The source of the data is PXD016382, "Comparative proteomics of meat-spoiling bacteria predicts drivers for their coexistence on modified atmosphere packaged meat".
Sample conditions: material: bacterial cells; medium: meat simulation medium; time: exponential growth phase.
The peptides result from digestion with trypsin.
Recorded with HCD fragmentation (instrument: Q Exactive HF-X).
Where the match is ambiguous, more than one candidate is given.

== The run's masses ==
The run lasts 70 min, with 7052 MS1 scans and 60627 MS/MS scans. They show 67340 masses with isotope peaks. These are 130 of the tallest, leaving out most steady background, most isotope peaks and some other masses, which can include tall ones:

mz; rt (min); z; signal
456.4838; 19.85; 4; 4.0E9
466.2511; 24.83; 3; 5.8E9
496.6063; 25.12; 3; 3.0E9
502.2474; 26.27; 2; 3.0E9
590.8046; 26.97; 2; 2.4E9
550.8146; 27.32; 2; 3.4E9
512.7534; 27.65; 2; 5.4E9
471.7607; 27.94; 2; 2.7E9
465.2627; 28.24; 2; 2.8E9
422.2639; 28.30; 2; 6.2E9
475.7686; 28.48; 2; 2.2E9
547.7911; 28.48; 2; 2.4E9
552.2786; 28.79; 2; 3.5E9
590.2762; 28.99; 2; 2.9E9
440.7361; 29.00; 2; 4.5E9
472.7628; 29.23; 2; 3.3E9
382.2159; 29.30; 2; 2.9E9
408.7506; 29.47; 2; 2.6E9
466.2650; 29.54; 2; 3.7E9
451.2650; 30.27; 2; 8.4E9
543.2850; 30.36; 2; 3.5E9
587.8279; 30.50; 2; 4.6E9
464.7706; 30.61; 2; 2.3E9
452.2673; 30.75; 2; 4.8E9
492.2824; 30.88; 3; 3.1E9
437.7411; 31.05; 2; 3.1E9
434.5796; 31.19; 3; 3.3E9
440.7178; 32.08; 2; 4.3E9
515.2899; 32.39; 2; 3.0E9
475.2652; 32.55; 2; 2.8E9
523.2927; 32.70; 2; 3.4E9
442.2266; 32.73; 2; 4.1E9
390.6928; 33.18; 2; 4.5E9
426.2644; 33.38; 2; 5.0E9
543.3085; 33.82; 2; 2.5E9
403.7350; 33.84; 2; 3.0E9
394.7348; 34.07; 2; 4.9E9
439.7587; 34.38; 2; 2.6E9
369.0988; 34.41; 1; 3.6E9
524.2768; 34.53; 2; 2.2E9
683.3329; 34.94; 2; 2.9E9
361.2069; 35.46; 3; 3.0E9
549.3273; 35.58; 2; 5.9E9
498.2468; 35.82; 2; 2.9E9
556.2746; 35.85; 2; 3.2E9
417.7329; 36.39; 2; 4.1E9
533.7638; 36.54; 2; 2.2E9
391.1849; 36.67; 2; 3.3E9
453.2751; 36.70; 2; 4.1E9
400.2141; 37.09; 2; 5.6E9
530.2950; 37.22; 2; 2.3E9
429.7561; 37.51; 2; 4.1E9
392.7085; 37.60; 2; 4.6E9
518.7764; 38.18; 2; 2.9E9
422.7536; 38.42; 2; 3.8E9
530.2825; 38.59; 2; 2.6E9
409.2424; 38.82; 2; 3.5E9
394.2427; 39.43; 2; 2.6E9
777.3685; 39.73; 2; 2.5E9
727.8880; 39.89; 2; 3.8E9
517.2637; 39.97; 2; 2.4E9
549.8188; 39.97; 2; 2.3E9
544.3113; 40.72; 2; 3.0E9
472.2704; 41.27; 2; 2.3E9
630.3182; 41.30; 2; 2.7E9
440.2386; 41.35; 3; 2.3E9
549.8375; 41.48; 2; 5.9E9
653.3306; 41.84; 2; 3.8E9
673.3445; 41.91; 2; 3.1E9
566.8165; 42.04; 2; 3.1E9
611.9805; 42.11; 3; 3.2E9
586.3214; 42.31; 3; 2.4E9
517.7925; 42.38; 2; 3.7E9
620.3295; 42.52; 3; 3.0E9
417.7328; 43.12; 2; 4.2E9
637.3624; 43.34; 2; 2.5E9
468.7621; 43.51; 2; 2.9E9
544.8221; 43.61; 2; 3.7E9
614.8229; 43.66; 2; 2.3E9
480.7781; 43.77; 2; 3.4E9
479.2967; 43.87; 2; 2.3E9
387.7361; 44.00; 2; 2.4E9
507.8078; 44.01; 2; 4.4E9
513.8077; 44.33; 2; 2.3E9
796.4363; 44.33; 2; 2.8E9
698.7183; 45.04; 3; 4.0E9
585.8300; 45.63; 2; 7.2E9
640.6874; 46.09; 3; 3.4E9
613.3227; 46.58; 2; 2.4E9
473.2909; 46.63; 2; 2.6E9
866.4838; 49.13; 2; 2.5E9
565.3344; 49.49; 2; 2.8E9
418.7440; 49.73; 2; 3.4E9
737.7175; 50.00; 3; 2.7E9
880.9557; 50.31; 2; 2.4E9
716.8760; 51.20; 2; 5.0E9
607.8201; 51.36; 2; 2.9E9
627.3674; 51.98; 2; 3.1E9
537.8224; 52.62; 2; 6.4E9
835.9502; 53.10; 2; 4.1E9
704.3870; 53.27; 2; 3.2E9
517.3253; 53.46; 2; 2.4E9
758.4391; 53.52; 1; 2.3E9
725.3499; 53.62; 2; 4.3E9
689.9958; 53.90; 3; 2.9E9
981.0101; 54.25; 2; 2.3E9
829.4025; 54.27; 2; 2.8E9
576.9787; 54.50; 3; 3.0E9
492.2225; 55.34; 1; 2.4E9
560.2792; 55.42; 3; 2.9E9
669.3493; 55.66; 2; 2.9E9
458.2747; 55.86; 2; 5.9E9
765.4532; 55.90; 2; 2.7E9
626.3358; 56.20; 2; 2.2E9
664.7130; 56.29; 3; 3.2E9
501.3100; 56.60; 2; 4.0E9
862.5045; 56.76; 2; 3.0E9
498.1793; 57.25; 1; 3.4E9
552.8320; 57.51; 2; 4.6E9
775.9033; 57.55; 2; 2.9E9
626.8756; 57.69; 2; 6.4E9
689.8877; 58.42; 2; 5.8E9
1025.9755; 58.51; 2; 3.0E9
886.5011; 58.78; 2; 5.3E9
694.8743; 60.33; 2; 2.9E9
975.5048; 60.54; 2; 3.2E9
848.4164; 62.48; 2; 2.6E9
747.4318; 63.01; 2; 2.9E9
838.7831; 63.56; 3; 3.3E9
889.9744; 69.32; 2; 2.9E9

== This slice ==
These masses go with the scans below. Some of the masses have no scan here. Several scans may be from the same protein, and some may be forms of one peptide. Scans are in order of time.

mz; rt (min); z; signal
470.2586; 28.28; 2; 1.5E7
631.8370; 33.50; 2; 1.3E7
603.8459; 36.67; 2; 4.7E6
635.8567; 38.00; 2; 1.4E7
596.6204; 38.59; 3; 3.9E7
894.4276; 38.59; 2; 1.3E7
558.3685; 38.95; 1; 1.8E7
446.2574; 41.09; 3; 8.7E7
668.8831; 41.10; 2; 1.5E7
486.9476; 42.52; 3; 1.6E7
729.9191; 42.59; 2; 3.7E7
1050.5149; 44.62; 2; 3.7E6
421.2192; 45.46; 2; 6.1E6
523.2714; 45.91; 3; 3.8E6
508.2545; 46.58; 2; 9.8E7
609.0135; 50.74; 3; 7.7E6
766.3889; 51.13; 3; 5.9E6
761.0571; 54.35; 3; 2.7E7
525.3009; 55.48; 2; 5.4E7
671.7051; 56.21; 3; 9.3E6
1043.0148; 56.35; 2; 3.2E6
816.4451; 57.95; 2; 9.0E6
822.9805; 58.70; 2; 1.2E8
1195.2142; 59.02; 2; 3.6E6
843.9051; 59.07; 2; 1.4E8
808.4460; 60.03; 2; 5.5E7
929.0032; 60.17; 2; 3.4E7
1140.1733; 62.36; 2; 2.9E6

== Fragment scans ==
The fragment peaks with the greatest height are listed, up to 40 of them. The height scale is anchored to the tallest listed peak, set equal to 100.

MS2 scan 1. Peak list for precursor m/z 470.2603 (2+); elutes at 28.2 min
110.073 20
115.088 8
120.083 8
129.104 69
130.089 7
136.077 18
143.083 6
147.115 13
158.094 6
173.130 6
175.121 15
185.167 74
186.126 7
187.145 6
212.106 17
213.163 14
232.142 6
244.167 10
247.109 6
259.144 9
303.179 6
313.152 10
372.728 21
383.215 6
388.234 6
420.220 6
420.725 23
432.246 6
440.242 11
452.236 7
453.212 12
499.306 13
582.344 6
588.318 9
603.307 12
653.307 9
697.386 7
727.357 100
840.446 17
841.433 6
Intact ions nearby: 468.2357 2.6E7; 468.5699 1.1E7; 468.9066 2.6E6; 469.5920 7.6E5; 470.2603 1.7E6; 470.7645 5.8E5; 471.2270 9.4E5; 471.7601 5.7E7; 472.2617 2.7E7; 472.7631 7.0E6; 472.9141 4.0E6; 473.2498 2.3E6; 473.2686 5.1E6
ID: unassigned

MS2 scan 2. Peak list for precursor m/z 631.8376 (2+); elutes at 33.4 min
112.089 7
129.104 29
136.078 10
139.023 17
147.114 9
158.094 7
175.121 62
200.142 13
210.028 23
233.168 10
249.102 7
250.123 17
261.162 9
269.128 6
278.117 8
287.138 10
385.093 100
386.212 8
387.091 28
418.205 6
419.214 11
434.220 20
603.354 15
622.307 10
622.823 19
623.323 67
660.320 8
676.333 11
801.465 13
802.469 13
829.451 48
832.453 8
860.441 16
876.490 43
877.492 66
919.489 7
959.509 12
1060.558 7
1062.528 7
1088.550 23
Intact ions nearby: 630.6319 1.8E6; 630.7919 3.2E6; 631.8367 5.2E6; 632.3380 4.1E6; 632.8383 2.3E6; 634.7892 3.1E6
ID: ETLSTQLQSQK - leaning, 65%
Protein: Sodium:proton antiporter (KII88_07170, A0AB35G0U5), if the peptide is right
Peak identities:
129.10  y1-18
147.11  y1
603.35  y5
622.82  precursor-18^2
623.32  precursor-17^2
660.32  b6
832.45  y7
919.49  y8

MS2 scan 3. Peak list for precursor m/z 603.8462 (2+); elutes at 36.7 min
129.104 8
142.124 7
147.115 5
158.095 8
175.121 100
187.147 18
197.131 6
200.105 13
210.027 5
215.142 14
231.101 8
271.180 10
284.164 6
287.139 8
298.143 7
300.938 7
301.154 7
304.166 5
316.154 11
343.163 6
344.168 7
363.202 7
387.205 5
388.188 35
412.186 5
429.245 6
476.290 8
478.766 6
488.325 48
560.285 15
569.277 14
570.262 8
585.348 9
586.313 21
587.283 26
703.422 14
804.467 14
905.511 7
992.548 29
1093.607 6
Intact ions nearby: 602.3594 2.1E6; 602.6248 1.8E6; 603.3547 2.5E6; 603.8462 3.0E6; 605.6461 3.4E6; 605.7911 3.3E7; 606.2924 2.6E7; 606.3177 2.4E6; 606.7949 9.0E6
ID: LTSTTVQLTSR - confident, 99%
Protein: Sodium:proton antiporter (KII88_07170, A0AB35G0U5)
Peak identities:
158.10  y1-17
175.12  y1
187.15  a2
197.13  b2-18
215.14  b2
284.16  b3-18
363.20  y3
476.29  y4
703.42  y6
804.47  y7
905.51  y8
992.55  y9
1093.61  y10

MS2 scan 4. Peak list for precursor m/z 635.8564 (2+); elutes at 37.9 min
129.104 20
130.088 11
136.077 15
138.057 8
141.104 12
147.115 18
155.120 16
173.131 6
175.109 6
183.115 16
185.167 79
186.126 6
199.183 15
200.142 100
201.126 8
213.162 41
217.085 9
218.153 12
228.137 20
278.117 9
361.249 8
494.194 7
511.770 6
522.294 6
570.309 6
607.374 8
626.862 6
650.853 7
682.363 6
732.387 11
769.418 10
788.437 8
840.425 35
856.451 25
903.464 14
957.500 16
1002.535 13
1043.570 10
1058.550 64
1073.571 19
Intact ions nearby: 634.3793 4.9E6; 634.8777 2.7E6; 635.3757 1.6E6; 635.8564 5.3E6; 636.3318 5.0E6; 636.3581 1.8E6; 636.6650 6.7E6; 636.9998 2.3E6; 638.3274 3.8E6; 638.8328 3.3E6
ID: IVTTSSSAYTLK - confident, 99%
Protein: Cytochrome d ubiquinol oxidase subunit II (cydB, A0AB35G054)
Peak identities:
129.10  y1-18
130.09  y1-17
136.08  immonium Y
147.12  y1
173.13  internal-VT-28
183.12  internal-VT-18
185.17  a2
201.13  internal-VT
213.16  b2
361.25  y3
570.31  y11-18^2
769.42  y7
856.45  y8
957.50  y9
1058.55  y10

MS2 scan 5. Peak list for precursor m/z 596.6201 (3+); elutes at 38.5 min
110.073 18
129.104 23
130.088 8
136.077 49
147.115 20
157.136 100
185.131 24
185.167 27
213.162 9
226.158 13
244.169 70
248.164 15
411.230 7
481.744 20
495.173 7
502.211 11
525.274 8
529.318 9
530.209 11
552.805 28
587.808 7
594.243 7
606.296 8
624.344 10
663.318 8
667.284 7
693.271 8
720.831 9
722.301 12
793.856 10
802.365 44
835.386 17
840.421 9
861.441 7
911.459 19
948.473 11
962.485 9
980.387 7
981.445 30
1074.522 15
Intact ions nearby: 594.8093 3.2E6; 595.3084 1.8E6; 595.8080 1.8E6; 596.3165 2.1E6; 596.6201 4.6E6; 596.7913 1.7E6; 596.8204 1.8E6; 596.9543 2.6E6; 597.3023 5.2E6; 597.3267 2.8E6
ID: ALYDNHYATDVNYTK - confident, 99%
Protein: Endolytic transglycosylase MltG (KII88_02315, A0AB35FY68)
Peak identities:
110.07  immonium H
129.10  y1-18
130.09  y1-17
136.08  immonium Y
147.12  y1
157.14  a2
185.13  b2
248.16  y2
411.23  y3
525.27  y4
530.21  internal-YDNH
606.30  y10^2
624.34  y5
663.32  y11^2
720.83  y12^2
793.86  y13-17^2
802.37  y13^2
840.42  y7
911.46  y8
1074.52  y9

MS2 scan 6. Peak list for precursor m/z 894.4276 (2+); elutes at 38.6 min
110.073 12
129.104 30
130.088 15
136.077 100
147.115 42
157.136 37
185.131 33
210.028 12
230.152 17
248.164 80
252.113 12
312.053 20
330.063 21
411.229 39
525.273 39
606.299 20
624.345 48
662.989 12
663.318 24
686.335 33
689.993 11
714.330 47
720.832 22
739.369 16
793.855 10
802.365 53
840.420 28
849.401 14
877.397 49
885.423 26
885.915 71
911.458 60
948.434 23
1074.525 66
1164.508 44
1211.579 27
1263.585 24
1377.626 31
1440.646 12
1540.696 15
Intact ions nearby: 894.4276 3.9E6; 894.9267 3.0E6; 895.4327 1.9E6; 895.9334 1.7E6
The same neutral mass as scan 5, at another charge and at about the same time. Shared peaks include scan 5's y5, y7, y8, y9, y10^2, y11^2, y12^2 and y13^2.
ID: ALYDNHYATDVNYTK - confident, 99%
Protein: Endolytic transglycosylase MltG (KII88_02315, A0AB35FY68)
Peak identities:
110.07  immonium H
129.10  y1-18
130.09  y1-17
136.08  immonium Y
147.12  y1
157.14  a2
185.13  b2
230.15  y2-18
248.16  y2
252.11  internal-NH
411.23  y3
525.27  y4
606.30  y10^2
624.35  y5
663.32  y11^2
686.34  a6
714.33  b6
720.83  y12^2
739.37  y6
793.86  y13-17^2
802.37  y13^2
840.42  y7
849.40  a7
877.40  b7
885.42  precursor-18^2
885.92  precursor-17^2
911.46  y8
948.43  b8
1074.53  y9
1164.51  b10
1211.58  y10
1263.59  b11
1377.63  b12
1440.65  y12
1540.70  b13

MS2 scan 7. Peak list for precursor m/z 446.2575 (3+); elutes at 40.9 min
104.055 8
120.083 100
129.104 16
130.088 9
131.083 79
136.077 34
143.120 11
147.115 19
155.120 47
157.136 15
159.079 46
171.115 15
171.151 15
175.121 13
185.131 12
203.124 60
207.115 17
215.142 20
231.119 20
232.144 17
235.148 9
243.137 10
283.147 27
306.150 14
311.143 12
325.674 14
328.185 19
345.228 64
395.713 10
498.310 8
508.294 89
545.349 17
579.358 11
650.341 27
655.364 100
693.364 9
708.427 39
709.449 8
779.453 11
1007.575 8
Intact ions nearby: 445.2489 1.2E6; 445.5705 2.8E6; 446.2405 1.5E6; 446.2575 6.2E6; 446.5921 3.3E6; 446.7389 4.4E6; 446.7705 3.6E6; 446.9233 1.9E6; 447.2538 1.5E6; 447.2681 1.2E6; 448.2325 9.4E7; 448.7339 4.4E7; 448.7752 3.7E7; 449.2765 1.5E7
ID: VMVANNPLHTLK - fairly confident, 90%
Protein: Cytochrome d ubiquinol oxidase subunit II (cydB, A0AB35G054)
Peak identities:
104.06  immonium M
129.10  y1-18
130.09  y1-17
147.12  y1
203.12  a2
231.12  b2
498.31  y4
1007.58  y9

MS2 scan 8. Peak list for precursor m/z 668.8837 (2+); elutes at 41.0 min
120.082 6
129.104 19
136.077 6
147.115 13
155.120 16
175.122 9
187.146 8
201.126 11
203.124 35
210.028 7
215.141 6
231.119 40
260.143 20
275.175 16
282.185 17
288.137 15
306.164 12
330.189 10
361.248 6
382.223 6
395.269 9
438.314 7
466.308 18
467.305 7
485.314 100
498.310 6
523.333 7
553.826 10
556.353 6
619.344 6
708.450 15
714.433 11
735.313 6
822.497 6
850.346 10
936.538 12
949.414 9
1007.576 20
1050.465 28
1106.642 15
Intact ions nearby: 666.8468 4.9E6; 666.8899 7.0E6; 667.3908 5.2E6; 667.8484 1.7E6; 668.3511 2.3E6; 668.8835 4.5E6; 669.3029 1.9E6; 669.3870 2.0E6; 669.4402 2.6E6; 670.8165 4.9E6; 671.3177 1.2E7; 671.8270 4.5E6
Same neutral mass as scan 7, in a different charge state and at about the same time. The peaks in common include scan 7's b2, y1, y4 and y9.
ID: VMVANNPLHTLK - confident, 99%
Protein: Cytochrome d ubiquinol oxidase subunit II (cydB, A0AB35G054)
Peak identities:
129.10  y1-18
147.12  y1
203.12  a2
231.12  b2
330.19  b3
361.25  y3
498.31  y4
553.83  y10^2
619.34  y11^2
708.45  y6
822.50  y7
936.54  y8
1007.58  y9
1106.64  y10

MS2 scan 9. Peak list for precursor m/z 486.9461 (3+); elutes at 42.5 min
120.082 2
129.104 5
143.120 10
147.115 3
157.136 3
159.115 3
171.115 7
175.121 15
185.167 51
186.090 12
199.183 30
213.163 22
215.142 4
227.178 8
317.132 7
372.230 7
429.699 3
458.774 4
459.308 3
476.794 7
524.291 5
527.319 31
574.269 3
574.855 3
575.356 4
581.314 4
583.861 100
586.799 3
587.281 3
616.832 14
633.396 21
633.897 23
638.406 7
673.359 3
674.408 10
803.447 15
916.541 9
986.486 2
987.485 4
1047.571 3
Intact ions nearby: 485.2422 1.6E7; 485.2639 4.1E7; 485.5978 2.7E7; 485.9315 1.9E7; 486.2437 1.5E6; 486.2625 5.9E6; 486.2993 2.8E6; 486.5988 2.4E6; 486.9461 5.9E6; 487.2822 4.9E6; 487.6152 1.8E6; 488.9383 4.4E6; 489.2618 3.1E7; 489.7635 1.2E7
ID: LIANMLESQGVKR - confident, 99%
Protein: ribose-phosphate diphosphokinase (KIJ07_08250, A0ABS7V5K1)
Peak identities:
175.12  y1
199.18  a2
227.18  b2
317.13  internal-ANM
458.77  y8^2
459.31  y4
524.29  y9^2
581.31  y10^2
616.83  y11^2
674.41  y6
803.45  y7
916.54  y8
1047.57  y9

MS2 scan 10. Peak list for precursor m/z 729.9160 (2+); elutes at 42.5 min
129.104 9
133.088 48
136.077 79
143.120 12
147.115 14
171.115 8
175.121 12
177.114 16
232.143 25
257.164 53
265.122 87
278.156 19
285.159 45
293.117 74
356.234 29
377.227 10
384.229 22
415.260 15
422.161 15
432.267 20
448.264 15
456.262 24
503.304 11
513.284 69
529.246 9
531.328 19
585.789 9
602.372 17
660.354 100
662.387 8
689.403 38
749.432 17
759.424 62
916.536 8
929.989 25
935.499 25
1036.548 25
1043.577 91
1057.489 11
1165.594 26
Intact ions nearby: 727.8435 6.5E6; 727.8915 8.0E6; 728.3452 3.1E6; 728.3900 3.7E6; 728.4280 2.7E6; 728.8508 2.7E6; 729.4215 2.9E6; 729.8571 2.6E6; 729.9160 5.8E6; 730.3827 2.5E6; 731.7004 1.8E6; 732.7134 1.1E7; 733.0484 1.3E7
ID: LIANMLESQGVKR - tentative, 60%; NLEITDSIRGKGR - doubtful, 5%
More than one peptide fits the precursor and some of the fragments.
Protein: ribose-phosphate diphosphokinase (KIJ07_08250, A0ABS7V5K1), if the peptide is right
Peak identities for the leading candidate:
175.12  y1
916.54  y8

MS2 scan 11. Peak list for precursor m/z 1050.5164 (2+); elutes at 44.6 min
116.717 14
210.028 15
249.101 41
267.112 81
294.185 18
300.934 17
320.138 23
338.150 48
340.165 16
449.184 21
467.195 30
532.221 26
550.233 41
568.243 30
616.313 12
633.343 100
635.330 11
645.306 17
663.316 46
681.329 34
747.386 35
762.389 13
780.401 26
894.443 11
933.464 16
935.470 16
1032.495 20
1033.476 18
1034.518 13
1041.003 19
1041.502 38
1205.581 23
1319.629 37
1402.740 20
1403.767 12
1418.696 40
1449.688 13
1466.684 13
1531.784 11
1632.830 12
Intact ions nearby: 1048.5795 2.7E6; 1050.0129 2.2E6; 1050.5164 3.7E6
ID: EHAETIVNGNTWNPNQFK isolated at M+1 - confident, 99%
Protein: Endolytic transglycosylase MltG (KII88_02315, A0AB35FY68)
Peak identities:
249.10  b2-18
267.11  b2
294.19  y2
320.14  b3-18
338.15  b3
340.17  internal-PNQ
449.18  b4-18
467.20  b4
550.23  b5-18
568.24  b5
616.31  y5-17
633.34  y5
663.32  b6-18
681.33  b6
747.39  y6
762.39  b7-18
780.40  b7
894.44  b8
933.46  y7
1034.52  y8
1041.00  precursor-18^2
1041.50  precursor-17^2
1205.58  y10
1319.63  y11
1418.70  y12
1466.68  b13
1531.78  y13
1632.83  y14

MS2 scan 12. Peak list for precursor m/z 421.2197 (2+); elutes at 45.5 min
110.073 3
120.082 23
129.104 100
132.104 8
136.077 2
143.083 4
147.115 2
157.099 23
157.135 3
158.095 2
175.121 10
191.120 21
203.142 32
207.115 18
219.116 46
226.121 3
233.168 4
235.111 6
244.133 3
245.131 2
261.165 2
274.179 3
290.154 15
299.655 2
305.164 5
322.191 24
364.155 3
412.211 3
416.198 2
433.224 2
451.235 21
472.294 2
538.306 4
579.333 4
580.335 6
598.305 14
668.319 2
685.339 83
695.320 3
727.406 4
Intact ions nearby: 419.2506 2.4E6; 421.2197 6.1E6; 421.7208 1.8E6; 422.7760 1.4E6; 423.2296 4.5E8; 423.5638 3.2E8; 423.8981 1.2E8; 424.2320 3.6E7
ID: GVSFEFR - confident, 99%
Protein: Cytochrome d ubiquinol oxidase subunit II (cydB, A0AB35G054)
Peak identities:
120.08  immonium F
129.10  a2
157.10  b2
158.10  y1-17
175.12  y1
207.12  internal-SF-28
226.12  b3-18
235.11  internal-SF
244.13  b3
299.66  y4^2
305.16  y2-17
322.19  y2
364.16  internal-SFE
412.21  precursor-18^2
433.22  y3-18
451.24  y3
598.31  y4
685.34  y5

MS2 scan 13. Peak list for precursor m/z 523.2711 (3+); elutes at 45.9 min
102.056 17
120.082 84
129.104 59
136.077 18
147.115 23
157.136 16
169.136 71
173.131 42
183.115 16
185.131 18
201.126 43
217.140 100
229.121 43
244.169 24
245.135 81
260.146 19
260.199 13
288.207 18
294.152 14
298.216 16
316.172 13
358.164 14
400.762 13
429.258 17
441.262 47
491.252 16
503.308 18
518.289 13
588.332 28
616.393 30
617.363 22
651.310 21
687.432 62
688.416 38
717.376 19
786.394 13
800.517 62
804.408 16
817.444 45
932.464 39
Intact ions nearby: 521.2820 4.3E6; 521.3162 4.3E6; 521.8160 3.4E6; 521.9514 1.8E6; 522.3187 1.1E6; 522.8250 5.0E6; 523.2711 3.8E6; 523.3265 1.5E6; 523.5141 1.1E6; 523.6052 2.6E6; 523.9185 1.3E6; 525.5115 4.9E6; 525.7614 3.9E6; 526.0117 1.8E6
ID: RVNAFESIEDIM[Oxidation]K - confident, 99%
Protein: ribose-phosphate diphosphokinase (KIJ07_08250, A0ABS7V5K1)
Peak identities:
102.06  immonium E
120.08  immonium F
129.10  y1-18
147.12  y1
294.15  y2
358.16  internal-IED
441.26  b4
588.33  b5
651.31  y5
717.38  b6
786.39  b7-18
804.41  b7
Likely also present: LMIALMKPK (2+), giving y2 244.17, b2 245.14, b4 429.26, y4 503.31, y5 616.39, y6 687.43, y7 800.52

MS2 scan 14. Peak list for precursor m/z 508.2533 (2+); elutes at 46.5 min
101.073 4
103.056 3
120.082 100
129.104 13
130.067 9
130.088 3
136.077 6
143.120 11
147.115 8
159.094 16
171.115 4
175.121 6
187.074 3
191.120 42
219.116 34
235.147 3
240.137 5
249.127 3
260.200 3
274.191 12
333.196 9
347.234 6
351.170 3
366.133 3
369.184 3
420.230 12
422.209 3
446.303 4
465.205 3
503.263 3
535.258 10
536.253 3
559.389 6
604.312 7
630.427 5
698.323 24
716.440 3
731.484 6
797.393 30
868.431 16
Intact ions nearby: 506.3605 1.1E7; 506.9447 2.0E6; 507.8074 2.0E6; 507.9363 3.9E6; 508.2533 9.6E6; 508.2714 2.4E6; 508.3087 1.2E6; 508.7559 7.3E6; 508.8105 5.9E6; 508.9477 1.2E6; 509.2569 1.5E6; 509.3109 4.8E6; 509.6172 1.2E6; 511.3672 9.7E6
ID: FAVYDSWK - confident, 99%
Protein: Endolytic transglycosylase MltG (KII88_02315, A0AB35FY68)
Peak identities:
120.08  immonium F
129.10  y1-18
130.09  y1-17
136.08  immonium Y
143.12  internal-AV-28
147.12  y1
159.09  immonium W
171.12  internal-AV
191.12  a2
219.12  b2
333.20  y2
366.13  internal-YDS
420.23  y3
465.21  internal-VYDS
535.26  y4
698.32  y5
797.39  y6
868.43  y7
Likely also present: EGVTAIVSIK (2+), giving b2 187.07, y2 260.20, y3 347.23, y4 446.30, y5 559.39, y6 630.43

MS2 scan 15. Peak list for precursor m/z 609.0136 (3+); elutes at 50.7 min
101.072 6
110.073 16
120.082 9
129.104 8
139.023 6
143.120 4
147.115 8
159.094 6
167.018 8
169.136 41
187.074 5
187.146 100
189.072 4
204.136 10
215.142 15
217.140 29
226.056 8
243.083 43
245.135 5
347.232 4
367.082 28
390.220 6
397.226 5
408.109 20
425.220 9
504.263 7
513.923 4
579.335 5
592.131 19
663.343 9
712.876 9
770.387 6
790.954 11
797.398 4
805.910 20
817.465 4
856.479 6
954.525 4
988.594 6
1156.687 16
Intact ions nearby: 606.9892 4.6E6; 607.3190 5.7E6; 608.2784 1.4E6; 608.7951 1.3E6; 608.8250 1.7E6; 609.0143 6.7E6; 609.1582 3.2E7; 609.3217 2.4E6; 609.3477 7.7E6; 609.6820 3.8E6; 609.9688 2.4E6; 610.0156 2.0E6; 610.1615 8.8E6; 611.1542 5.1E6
ID: unidentified

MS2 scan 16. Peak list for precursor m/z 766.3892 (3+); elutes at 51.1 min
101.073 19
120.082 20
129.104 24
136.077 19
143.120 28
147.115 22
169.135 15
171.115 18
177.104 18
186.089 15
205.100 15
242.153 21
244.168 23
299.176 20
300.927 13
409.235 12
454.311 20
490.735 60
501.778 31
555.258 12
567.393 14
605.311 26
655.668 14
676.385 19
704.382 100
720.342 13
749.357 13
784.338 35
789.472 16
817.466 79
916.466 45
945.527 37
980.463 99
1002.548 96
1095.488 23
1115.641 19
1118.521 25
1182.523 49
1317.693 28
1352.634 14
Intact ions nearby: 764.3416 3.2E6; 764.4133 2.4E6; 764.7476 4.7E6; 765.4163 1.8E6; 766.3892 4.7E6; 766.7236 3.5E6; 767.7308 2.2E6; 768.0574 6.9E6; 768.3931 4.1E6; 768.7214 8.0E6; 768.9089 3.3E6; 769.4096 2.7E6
ID: GRDLYVIQGISDPVNDNFM[Oxidation]K - confident, 99%
Protein: ribose-phosphate diphosphokinase (KIJ07_08250, A0ABS7V5K1)
Peak identities:
101.07  immonium Q
120.08  immonium F
129.10  y1-18
136.08  immonium Y
143.12  internal-GI-28
147.12  y1
171.12  internal-GI
186.09  internal-QG
242.15  internal-IQ
299.18  internal-IQG
409.24  b7^2
490.74  y8^2
501.78  b9^2
605.31  b5
676.39  a6
704.38  b6
720.34  y6-64
784.34  y6
789.47  a7
817.47  b7
916.47  y8-64
945.53  b8
980.46  y8
1002.55  b9
1095.49  y9
1115.64  b10
1118.52  y10-64
1182.52  y10
1317.69  b12
1352.63  y12

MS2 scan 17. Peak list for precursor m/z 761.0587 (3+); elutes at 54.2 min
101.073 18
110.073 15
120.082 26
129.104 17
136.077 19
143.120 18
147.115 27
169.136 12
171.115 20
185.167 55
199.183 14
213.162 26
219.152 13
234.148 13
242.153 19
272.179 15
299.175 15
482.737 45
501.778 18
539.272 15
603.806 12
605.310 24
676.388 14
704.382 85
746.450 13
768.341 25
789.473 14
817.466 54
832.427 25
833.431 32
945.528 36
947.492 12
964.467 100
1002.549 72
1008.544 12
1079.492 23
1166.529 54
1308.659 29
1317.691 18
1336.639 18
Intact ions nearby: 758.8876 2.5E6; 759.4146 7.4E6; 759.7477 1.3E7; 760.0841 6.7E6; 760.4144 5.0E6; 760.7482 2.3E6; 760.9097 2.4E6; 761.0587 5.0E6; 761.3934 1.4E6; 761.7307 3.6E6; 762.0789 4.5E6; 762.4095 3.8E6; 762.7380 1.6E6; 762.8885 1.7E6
Against scan 16, the neutral mass is about 15.99 Da lighter. Recurring here: that scan's b5, b6, b7, b8, b9, b9^2, b12 and y1. Shifted by that mass, divided by the ion's charge: scan 16's y6 to 768.34, y8 to 964.47, y8^2 to 482.74, y9 to 1079.49, y10 to 1166.53.
ID: GRDLYVIQGISDPVNDNFMK - confident, 99%
Protein: ribose-phosphate diphosphokinase (KIJ07_08250, A0ABS7V5K1)
Peak identities:
101.07  immonium Q
120.08  immonium F
129.10  y1-18
136.08  immonium Y
143.12  internal-GI-28
147.12  y1
171.12  internal-GI
185.17  internal-VI-28
213.16  internal-VI
242.15  internal-IQ
299.18  internal-IQG
482.74  y8^2
501.78  b9^2
539.27  y4
605.31  b5
676.39  a6
704.38  b6
768.34  y6
789.47  a7
817.47  b7
945.53  b8
964.47  y8
1002.55  b9
1079.49  y9
1166.53  y10
1317.69  b12
1336.64  y12

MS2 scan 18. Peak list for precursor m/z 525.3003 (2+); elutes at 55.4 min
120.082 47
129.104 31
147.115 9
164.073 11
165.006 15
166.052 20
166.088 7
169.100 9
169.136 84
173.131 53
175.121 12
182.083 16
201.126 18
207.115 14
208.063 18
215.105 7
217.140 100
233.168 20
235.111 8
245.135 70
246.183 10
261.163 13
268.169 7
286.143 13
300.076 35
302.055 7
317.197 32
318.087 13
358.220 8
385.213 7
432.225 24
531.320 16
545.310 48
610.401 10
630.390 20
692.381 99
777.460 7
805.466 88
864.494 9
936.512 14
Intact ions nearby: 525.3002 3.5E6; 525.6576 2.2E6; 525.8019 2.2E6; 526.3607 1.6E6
ID: LMIFIDAAR - confident, 99%
Protein: ribose-phosphate diphosphokinase (KIJ07_08250, A0ABS7V5K1)
Peak identities:
120.08  immonium F
175.12  y1
217.14  a2
233.17  internal-IF-28
245.14  b2
261.16  internal-IF
317.20  y3
358.22  b3
432.23  y4
545.31  y5
692.38  y6
805.47  y7
936.51  y8
Likely also present: SIIKPAVSFVDAVVK (3+), giving y1 147.12, b2 201.13, y2 246.18, y5 531.32, b6 610.40, y6 630.39, y7 777.46, y8 864.49

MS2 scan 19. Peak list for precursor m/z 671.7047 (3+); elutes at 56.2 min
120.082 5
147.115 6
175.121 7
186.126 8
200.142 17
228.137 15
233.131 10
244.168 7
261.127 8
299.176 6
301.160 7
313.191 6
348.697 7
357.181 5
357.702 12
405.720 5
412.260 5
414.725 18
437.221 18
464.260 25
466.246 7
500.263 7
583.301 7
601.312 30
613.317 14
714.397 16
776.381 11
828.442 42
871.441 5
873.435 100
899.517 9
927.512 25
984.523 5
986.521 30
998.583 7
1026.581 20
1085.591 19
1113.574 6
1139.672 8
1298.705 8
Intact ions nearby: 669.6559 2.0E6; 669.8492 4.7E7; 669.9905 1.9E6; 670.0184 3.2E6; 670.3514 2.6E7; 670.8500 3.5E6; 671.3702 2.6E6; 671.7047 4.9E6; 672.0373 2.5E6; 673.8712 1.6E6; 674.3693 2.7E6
ID: RASANTINVVLPYFGYAR isolated at M+1 - confident, 99%
Protein: ribose-phosphate diphosphokinase (KIJ07_08250, A0ABS7V5K1)
Peak identities:
120.08  immonium F
175.12  y1
200.14  internal-IN-28
228.14  internal-IN
233.13  internal-PY-28
261.13  internal-PY
301.16  b6^2
313.19  internal-NVV
348.70  b7-18^2
357.70  b7^2
405.72  b8-18^2
414.73  b8^2
437.22  y7^2
464.26  b9^2
466.25  y4
500.26  b5
583.30  b6-18
601.31  b6
613.32  y5
714.40  b7
776.38  y6
828.44  b8
873.44  y7
899.52  a9
927.51  b9
986.52  y8
998.58  a10
1026.58  b10
1085.59  y9
1139.67  b11
1298.71  y11

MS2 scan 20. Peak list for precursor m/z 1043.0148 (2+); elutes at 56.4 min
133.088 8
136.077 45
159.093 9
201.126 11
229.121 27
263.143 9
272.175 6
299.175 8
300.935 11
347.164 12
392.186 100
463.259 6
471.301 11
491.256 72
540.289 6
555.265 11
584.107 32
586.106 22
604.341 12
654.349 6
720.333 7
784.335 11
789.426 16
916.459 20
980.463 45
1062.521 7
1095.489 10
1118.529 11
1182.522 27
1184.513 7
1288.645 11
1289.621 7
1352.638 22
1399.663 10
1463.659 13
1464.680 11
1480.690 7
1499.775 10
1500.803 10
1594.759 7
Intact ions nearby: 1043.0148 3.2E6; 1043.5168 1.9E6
ID: DLYVIQGISDPVNDNFM[Oxidation]K isolated at M+1 - confident, 99%
Protein: ribose-phosphate diphosphokinase (KIJ07_08250, A0ABS7V5K1)
Peak identities:
136.08  immonium Y
201.13  a2
229.12  b2
263.14  internal-YV
299.18  internal-IQG
392.19  b3
463.26  a4
491.26  b4
555.27  y4
604.34  b5
784.34  y6
789.43  b7
916.46  y8-64
980.46  y8
1095.49  y9
1118.53  y10-64
1182.52  y10
1352.64  y12
1463.66  y13-17
1480.69  y13

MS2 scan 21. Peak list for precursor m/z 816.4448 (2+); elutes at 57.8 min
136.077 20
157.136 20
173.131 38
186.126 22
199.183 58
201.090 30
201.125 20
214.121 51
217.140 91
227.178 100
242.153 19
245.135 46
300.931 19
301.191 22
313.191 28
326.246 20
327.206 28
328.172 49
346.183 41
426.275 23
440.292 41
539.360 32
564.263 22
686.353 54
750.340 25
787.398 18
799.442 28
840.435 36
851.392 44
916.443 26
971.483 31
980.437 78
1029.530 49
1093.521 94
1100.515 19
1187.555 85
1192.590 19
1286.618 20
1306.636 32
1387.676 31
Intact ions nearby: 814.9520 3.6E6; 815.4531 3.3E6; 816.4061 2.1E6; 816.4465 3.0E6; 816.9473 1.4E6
ID: LLVNVIETWNM[Oxidation]QR - confident, 99%
Protein: Endolytic transglycosylase MltG (KII88_02315, A0AB35FY68)
Peak identities:
199.18  a2
227.18  b2
313.19  internal-VNV
326.25  b3
327.21  internal-LVN
426.28  internal-LVNV
440.29  b4
539.36  b5
564.26  y4
750.34  y5
787.40  y6-64
851.39  y6
916.44  y7-64
980.44  y7
1093.52  y8
1192.59  y9
1306.64  y10

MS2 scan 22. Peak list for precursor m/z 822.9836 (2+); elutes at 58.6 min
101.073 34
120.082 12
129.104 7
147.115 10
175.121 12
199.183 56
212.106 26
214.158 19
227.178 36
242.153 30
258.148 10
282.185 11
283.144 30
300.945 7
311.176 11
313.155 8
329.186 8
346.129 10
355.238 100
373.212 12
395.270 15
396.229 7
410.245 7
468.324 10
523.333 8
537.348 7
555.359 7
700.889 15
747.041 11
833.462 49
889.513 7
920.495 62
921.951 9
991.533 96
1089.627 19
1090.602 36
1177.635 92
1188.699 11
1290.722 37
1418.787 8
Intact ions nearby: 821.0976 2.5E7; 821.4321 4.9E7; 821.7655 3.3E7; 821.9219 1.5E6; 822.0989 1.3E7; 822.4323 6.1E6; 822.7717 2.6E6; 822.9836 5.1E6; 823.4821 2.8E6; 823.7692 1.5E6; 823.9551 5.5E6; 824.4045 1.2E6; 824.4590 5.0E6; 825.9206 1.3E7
ID: LIQISVASPFAETIR - confident, 99%
Protein: ribose-phosphate diphosphokinase (KIJ07_08250, A0ABS7V5K1)
Peak identities:
101.07  immonium Q
120.08  immonium F
175.12  y1
199.18  a2
214.16  internal-IQ-28
227.18  b2
242.15  internal-IQ
258.15  internal-SVA
311.18  internal-QIS-18
329.19  internal-QIS
355.24  b3
468.32  b4
537.35  b5-18
555.36  b5
700.89  y13-18^2
833.46  y7
920.50  y8
991.53  y9
1090.60  y10
1177.64  y11
1290.72  y12
1418.79  y13

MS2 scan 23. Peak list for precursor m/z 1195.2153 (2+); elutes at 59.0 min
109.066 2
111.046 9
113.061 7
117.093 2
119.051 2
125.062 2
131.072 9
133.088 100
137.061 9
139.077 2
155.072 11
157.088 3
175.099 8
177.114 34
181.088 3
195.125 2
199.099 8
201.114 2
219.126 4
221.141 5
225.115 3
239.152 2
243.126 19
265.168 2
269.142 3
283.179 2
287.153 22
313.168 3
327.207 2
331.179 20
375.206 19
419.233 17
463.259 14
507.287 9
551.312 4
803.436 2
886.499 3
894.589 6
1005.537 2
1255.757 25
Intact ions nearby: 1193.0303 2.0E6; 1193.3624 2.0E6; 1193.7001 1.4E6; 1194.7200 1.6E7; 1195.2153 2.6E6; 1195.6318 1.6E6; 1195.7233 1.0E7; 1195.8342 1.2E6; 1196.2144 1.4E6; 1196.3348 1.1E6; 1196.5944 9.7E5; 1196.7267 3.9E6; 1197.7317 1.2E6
ID: none found

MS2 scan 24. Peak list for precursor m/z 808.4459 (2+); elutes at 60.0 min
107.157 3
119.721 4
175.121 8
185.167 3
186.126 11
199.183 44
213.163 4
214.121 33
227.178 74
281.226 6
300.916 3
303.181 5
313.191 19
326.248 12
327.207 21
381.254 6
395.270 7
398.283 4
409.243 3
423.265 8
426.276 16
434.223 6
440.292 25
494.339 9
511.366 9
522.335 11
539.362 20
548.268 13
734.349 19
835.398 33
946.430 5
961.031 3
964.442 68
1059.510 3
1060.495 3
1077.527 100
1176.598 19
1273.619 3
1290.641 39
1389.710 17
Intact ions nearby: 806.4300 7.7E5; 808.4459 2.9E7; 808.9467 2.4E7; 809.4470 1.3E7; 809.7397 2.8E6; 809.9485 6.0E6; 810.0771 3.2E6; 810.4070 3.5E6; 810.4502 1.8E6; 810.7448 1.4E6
Against scan 21, this peptide measures about 16.00 Da lighter. Shared peaks include scan 21's b2, b3, b4 and b5. Shifted by that mass: that scan's y4 to 548.27, y5 to 734.35, y6 to 835.40, y7 to 964.44, y8 to 1077.53.
ID: LLVNVIETWNMQR - confident, 99%
Protein: Endolytic transglycosylase MltG (KII88_02315, A0AB35FY68)
Peak identities:
175.12  y1
185.17  internal-LV-28
186.13  internal-VN-28
199.18  a2
213.16  internal-LV
214.12  internal-VN
227.18  b2
303.18  y2
313.19  internal-VNV
326.25  b3
327.21  internal-LVN
423.27  b4-17
426.28  internal-LVNV
434.22  y3
440.29  b4
511.37  a5
522.34  b5-17
539.36  b5
548.27  y4
734.35  y5
835.40  y6
946.43  y7-18
964.44  y7
1059.51  y8-18
1060.50  y8-17
1077.53  y8
1176.60  y9
1273.62  y10-17
1290.64  y10
1389.71  y11

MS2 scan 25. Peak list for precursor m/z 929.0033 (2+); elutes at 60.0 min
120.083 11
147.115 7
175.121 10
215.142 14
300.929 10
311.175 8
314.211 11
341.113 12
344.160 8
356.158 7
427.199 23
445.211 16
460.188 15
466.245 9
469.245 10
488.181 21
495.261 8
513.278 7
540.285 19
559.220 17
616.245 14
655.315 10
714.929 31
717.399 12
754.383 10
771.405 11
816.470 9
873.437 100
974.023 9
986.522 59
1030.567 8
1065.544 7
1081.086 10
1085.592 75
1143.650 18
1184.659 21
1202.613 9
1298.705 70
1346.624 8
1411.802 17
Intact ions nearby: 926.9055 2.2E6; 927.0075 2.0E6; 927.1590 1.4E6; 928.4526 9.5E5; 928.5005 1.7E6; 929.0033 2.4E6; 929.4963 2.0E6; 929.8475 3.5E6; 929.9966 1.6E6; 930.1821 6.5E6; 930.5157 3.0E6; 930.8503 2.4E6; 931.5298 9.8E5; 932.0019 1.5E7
ID: ASANTINVVLPYFGYAR isolated at M+1 - confident, 99%
Protein: ribose-phosphate diphosphokinase (KIJ07_08250, A0ABS7V5K1)
Peak identities:
120.08  immonium F
175.12  y1
215.14  internal-TI
344.16  b4
427.20  b5-18
445.21  b5
466.25  y4
540.29  b6-18
655.32  b7-17
754.38  b8-17
771.41  b8
873.44  y7
986.52  y8
1085.59  y9
1184.66  y10
1298.71  y11
1411.80  y12

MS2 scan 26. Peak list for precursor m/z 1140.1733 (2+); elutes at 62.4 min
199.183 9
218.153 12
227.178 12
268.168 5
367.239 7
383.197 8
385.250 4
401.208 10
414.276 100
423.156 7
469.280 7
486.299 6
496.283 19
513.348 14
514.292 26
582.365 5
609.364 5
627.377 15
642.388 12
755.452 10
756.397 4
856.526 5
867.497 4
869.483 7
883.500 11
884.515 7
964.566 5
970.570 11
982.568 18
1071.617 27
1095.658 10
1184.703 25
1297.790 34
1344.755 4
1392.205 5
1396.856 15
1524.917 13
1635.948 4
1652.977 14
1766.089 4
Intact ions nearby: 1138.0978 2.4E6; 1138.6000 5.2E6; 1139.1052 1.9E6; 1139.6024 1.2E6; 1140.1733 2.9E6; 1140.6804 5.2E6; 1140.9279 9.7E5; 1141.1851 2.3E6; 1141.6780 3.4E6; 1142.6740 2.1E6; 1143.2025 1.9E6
ID: LIESAIQQVIITNTIEVPVAK - fairly confident, 90%
Protein: ribose-phosphate diphosphokinase (KIJ07_08250, A0ABS7V5K1)
Peak identities:
199.18  a2
218.15  y2
227.18  b2
268.17  internal-PVA
367.24  internal-VPVA
401.21  internal-IESA
414.28  y4
469.28  internal-IQQV
486.30  a5
496.28  b5-18
513.35  y5
514.29  b5
609.36  b6-18
627.38  b6
642.39  y6
856.53  y8
883.50  b8
964.57  b9-18
970.57  y9
982.57  b9
1071.62  y10
1095.66  b10
1184.70  y11
1297.79  y12
1396.86  y13
1524.92  y14
1635.95  y15-17
1652.98  y15

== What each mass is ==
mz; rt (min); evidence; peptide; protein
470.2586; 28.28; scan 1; unlabelled; -
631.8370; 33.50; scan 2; ETLSTQLQSQK (uncertain); Sodium:proton antiporter (A0AB35G0U5), if the peptide is right
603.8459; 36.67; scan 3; LTSTTVQLTSR; Sodium:proton antiporter (A0AB35G0U5)
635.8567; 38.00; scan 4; IVTTSSSAYTLK; cydB
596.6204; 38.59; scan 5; ALYDNHYATDVNYTK; Endolytic transglycosylase MltG (A0AB35FY68)
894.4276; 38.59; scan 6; ALYDNHYATDVNYTK; Endolytic transglycosylase MltG (A0AB35FY68)
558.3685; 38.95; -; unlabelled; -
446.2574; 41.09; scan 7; VMVANNPLHTLK; cydB
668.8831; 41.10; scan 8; VMVANNPLHTLK; cydB
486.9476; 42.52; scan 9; LIANMLESQGVKR; ribose-phosphate diphosphokinase (A0ABS7V5K1)
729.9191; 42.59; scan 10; LIANMLESQGVKR (uncertain); ribose-phosphate diphosphokinase (A0ABS7V5K1), if the peptide is right
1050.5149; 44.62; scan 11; EHAETIVNGNTWNPNQFK isolated at M+1; Endolytic transglycosylase MltG (A0AB35FY68)
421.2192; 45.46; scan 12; GVSFEFR; cydB
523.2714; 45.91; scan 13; RVNAFESIEDIM[Oxidation]K; ribose-phosphate diphosphokinase (A0ABS7V5K1)
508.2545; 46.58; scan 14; FAVYDSWK; Endolytic transglycosylase MltG (A0AB35FY68)
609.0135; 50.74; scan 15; unlabelled; -
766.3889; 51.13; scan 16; GRDLYVIQGISDPVNDNFM[Oxidation]K; ribose-phosphate diphosphokinase (A0ABS7V5K1)
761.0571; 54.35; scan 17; GRDLYVIQGISDPVNDNFMK; ribose-phosphate diphosphokinase (A0ABS7V5K1)
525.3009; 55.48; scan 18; LMIFIDAAR; ribose-phosphate diphosphokinase (A0ABS7V5K1)
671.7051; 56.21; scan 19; RASANTINVVLPYFGYAR isolated at M+1; ribose-phosphate diphosphokinase (A0ABS7V5K1)
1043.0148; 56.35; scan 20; DLYVIQGISDPVNDNFM[Oxidation]K isolated at M+1; ribose-phosphate diphosphokinase (A0ABS7V5K1)
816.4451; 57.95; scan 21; LLVNVIETWNM[Oxidation]QR; Endolytic transglycosylase MltG (A0AB35FY68)
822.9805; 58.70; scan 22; LIQISVASPFAETIR; ribose-phosphate diphosphokinase (A0ABS7V5K1)
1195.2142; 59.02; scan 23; unlabelled; -
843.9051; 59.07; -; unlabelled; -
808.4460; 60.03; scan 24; LLVNVIETWNMQR; Endolytic transglycosylase MltG (A0AB35FY68)
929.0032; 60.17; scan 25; ASANTINVVLPYFGYAR isolated at M+1; ribose-phosphate diphosphokinase (A0ABS7V5K1)
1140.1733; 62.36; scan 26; LIESAIQQVIITNTIEVPVAK; ribose-phosphate diphosphokinase (A0ABS7V5K1)

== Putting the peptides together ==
- Scans 4, 7, 8 and 12: 3 peptides of Cytochrome d ubiquinol oxidase subunit II (cydB, A0AB35G054). These scans cover residues 98-104 and 279-302 of its 337 residues.
- Scans 5, 6, 11, 14, 21 and 24: 4 peptides of Endolytic transglycosylase MltG (KII88_02315, A0AB35FY68). These scans cover residues 357-364, 369-386 and 400-427 of its 430 residues.
- Scans 9, 13, 16, 17, 18, 19, 20, 22, 25 and 26: 9 peptides of ribose-phosphate diphosphokinase (KIJ07_08250, A0ABS7V5K1). These scans cover residues 52-98, 113-125, 263-283 and 288-315 of its 324 residues. Scan 10 may belong here too.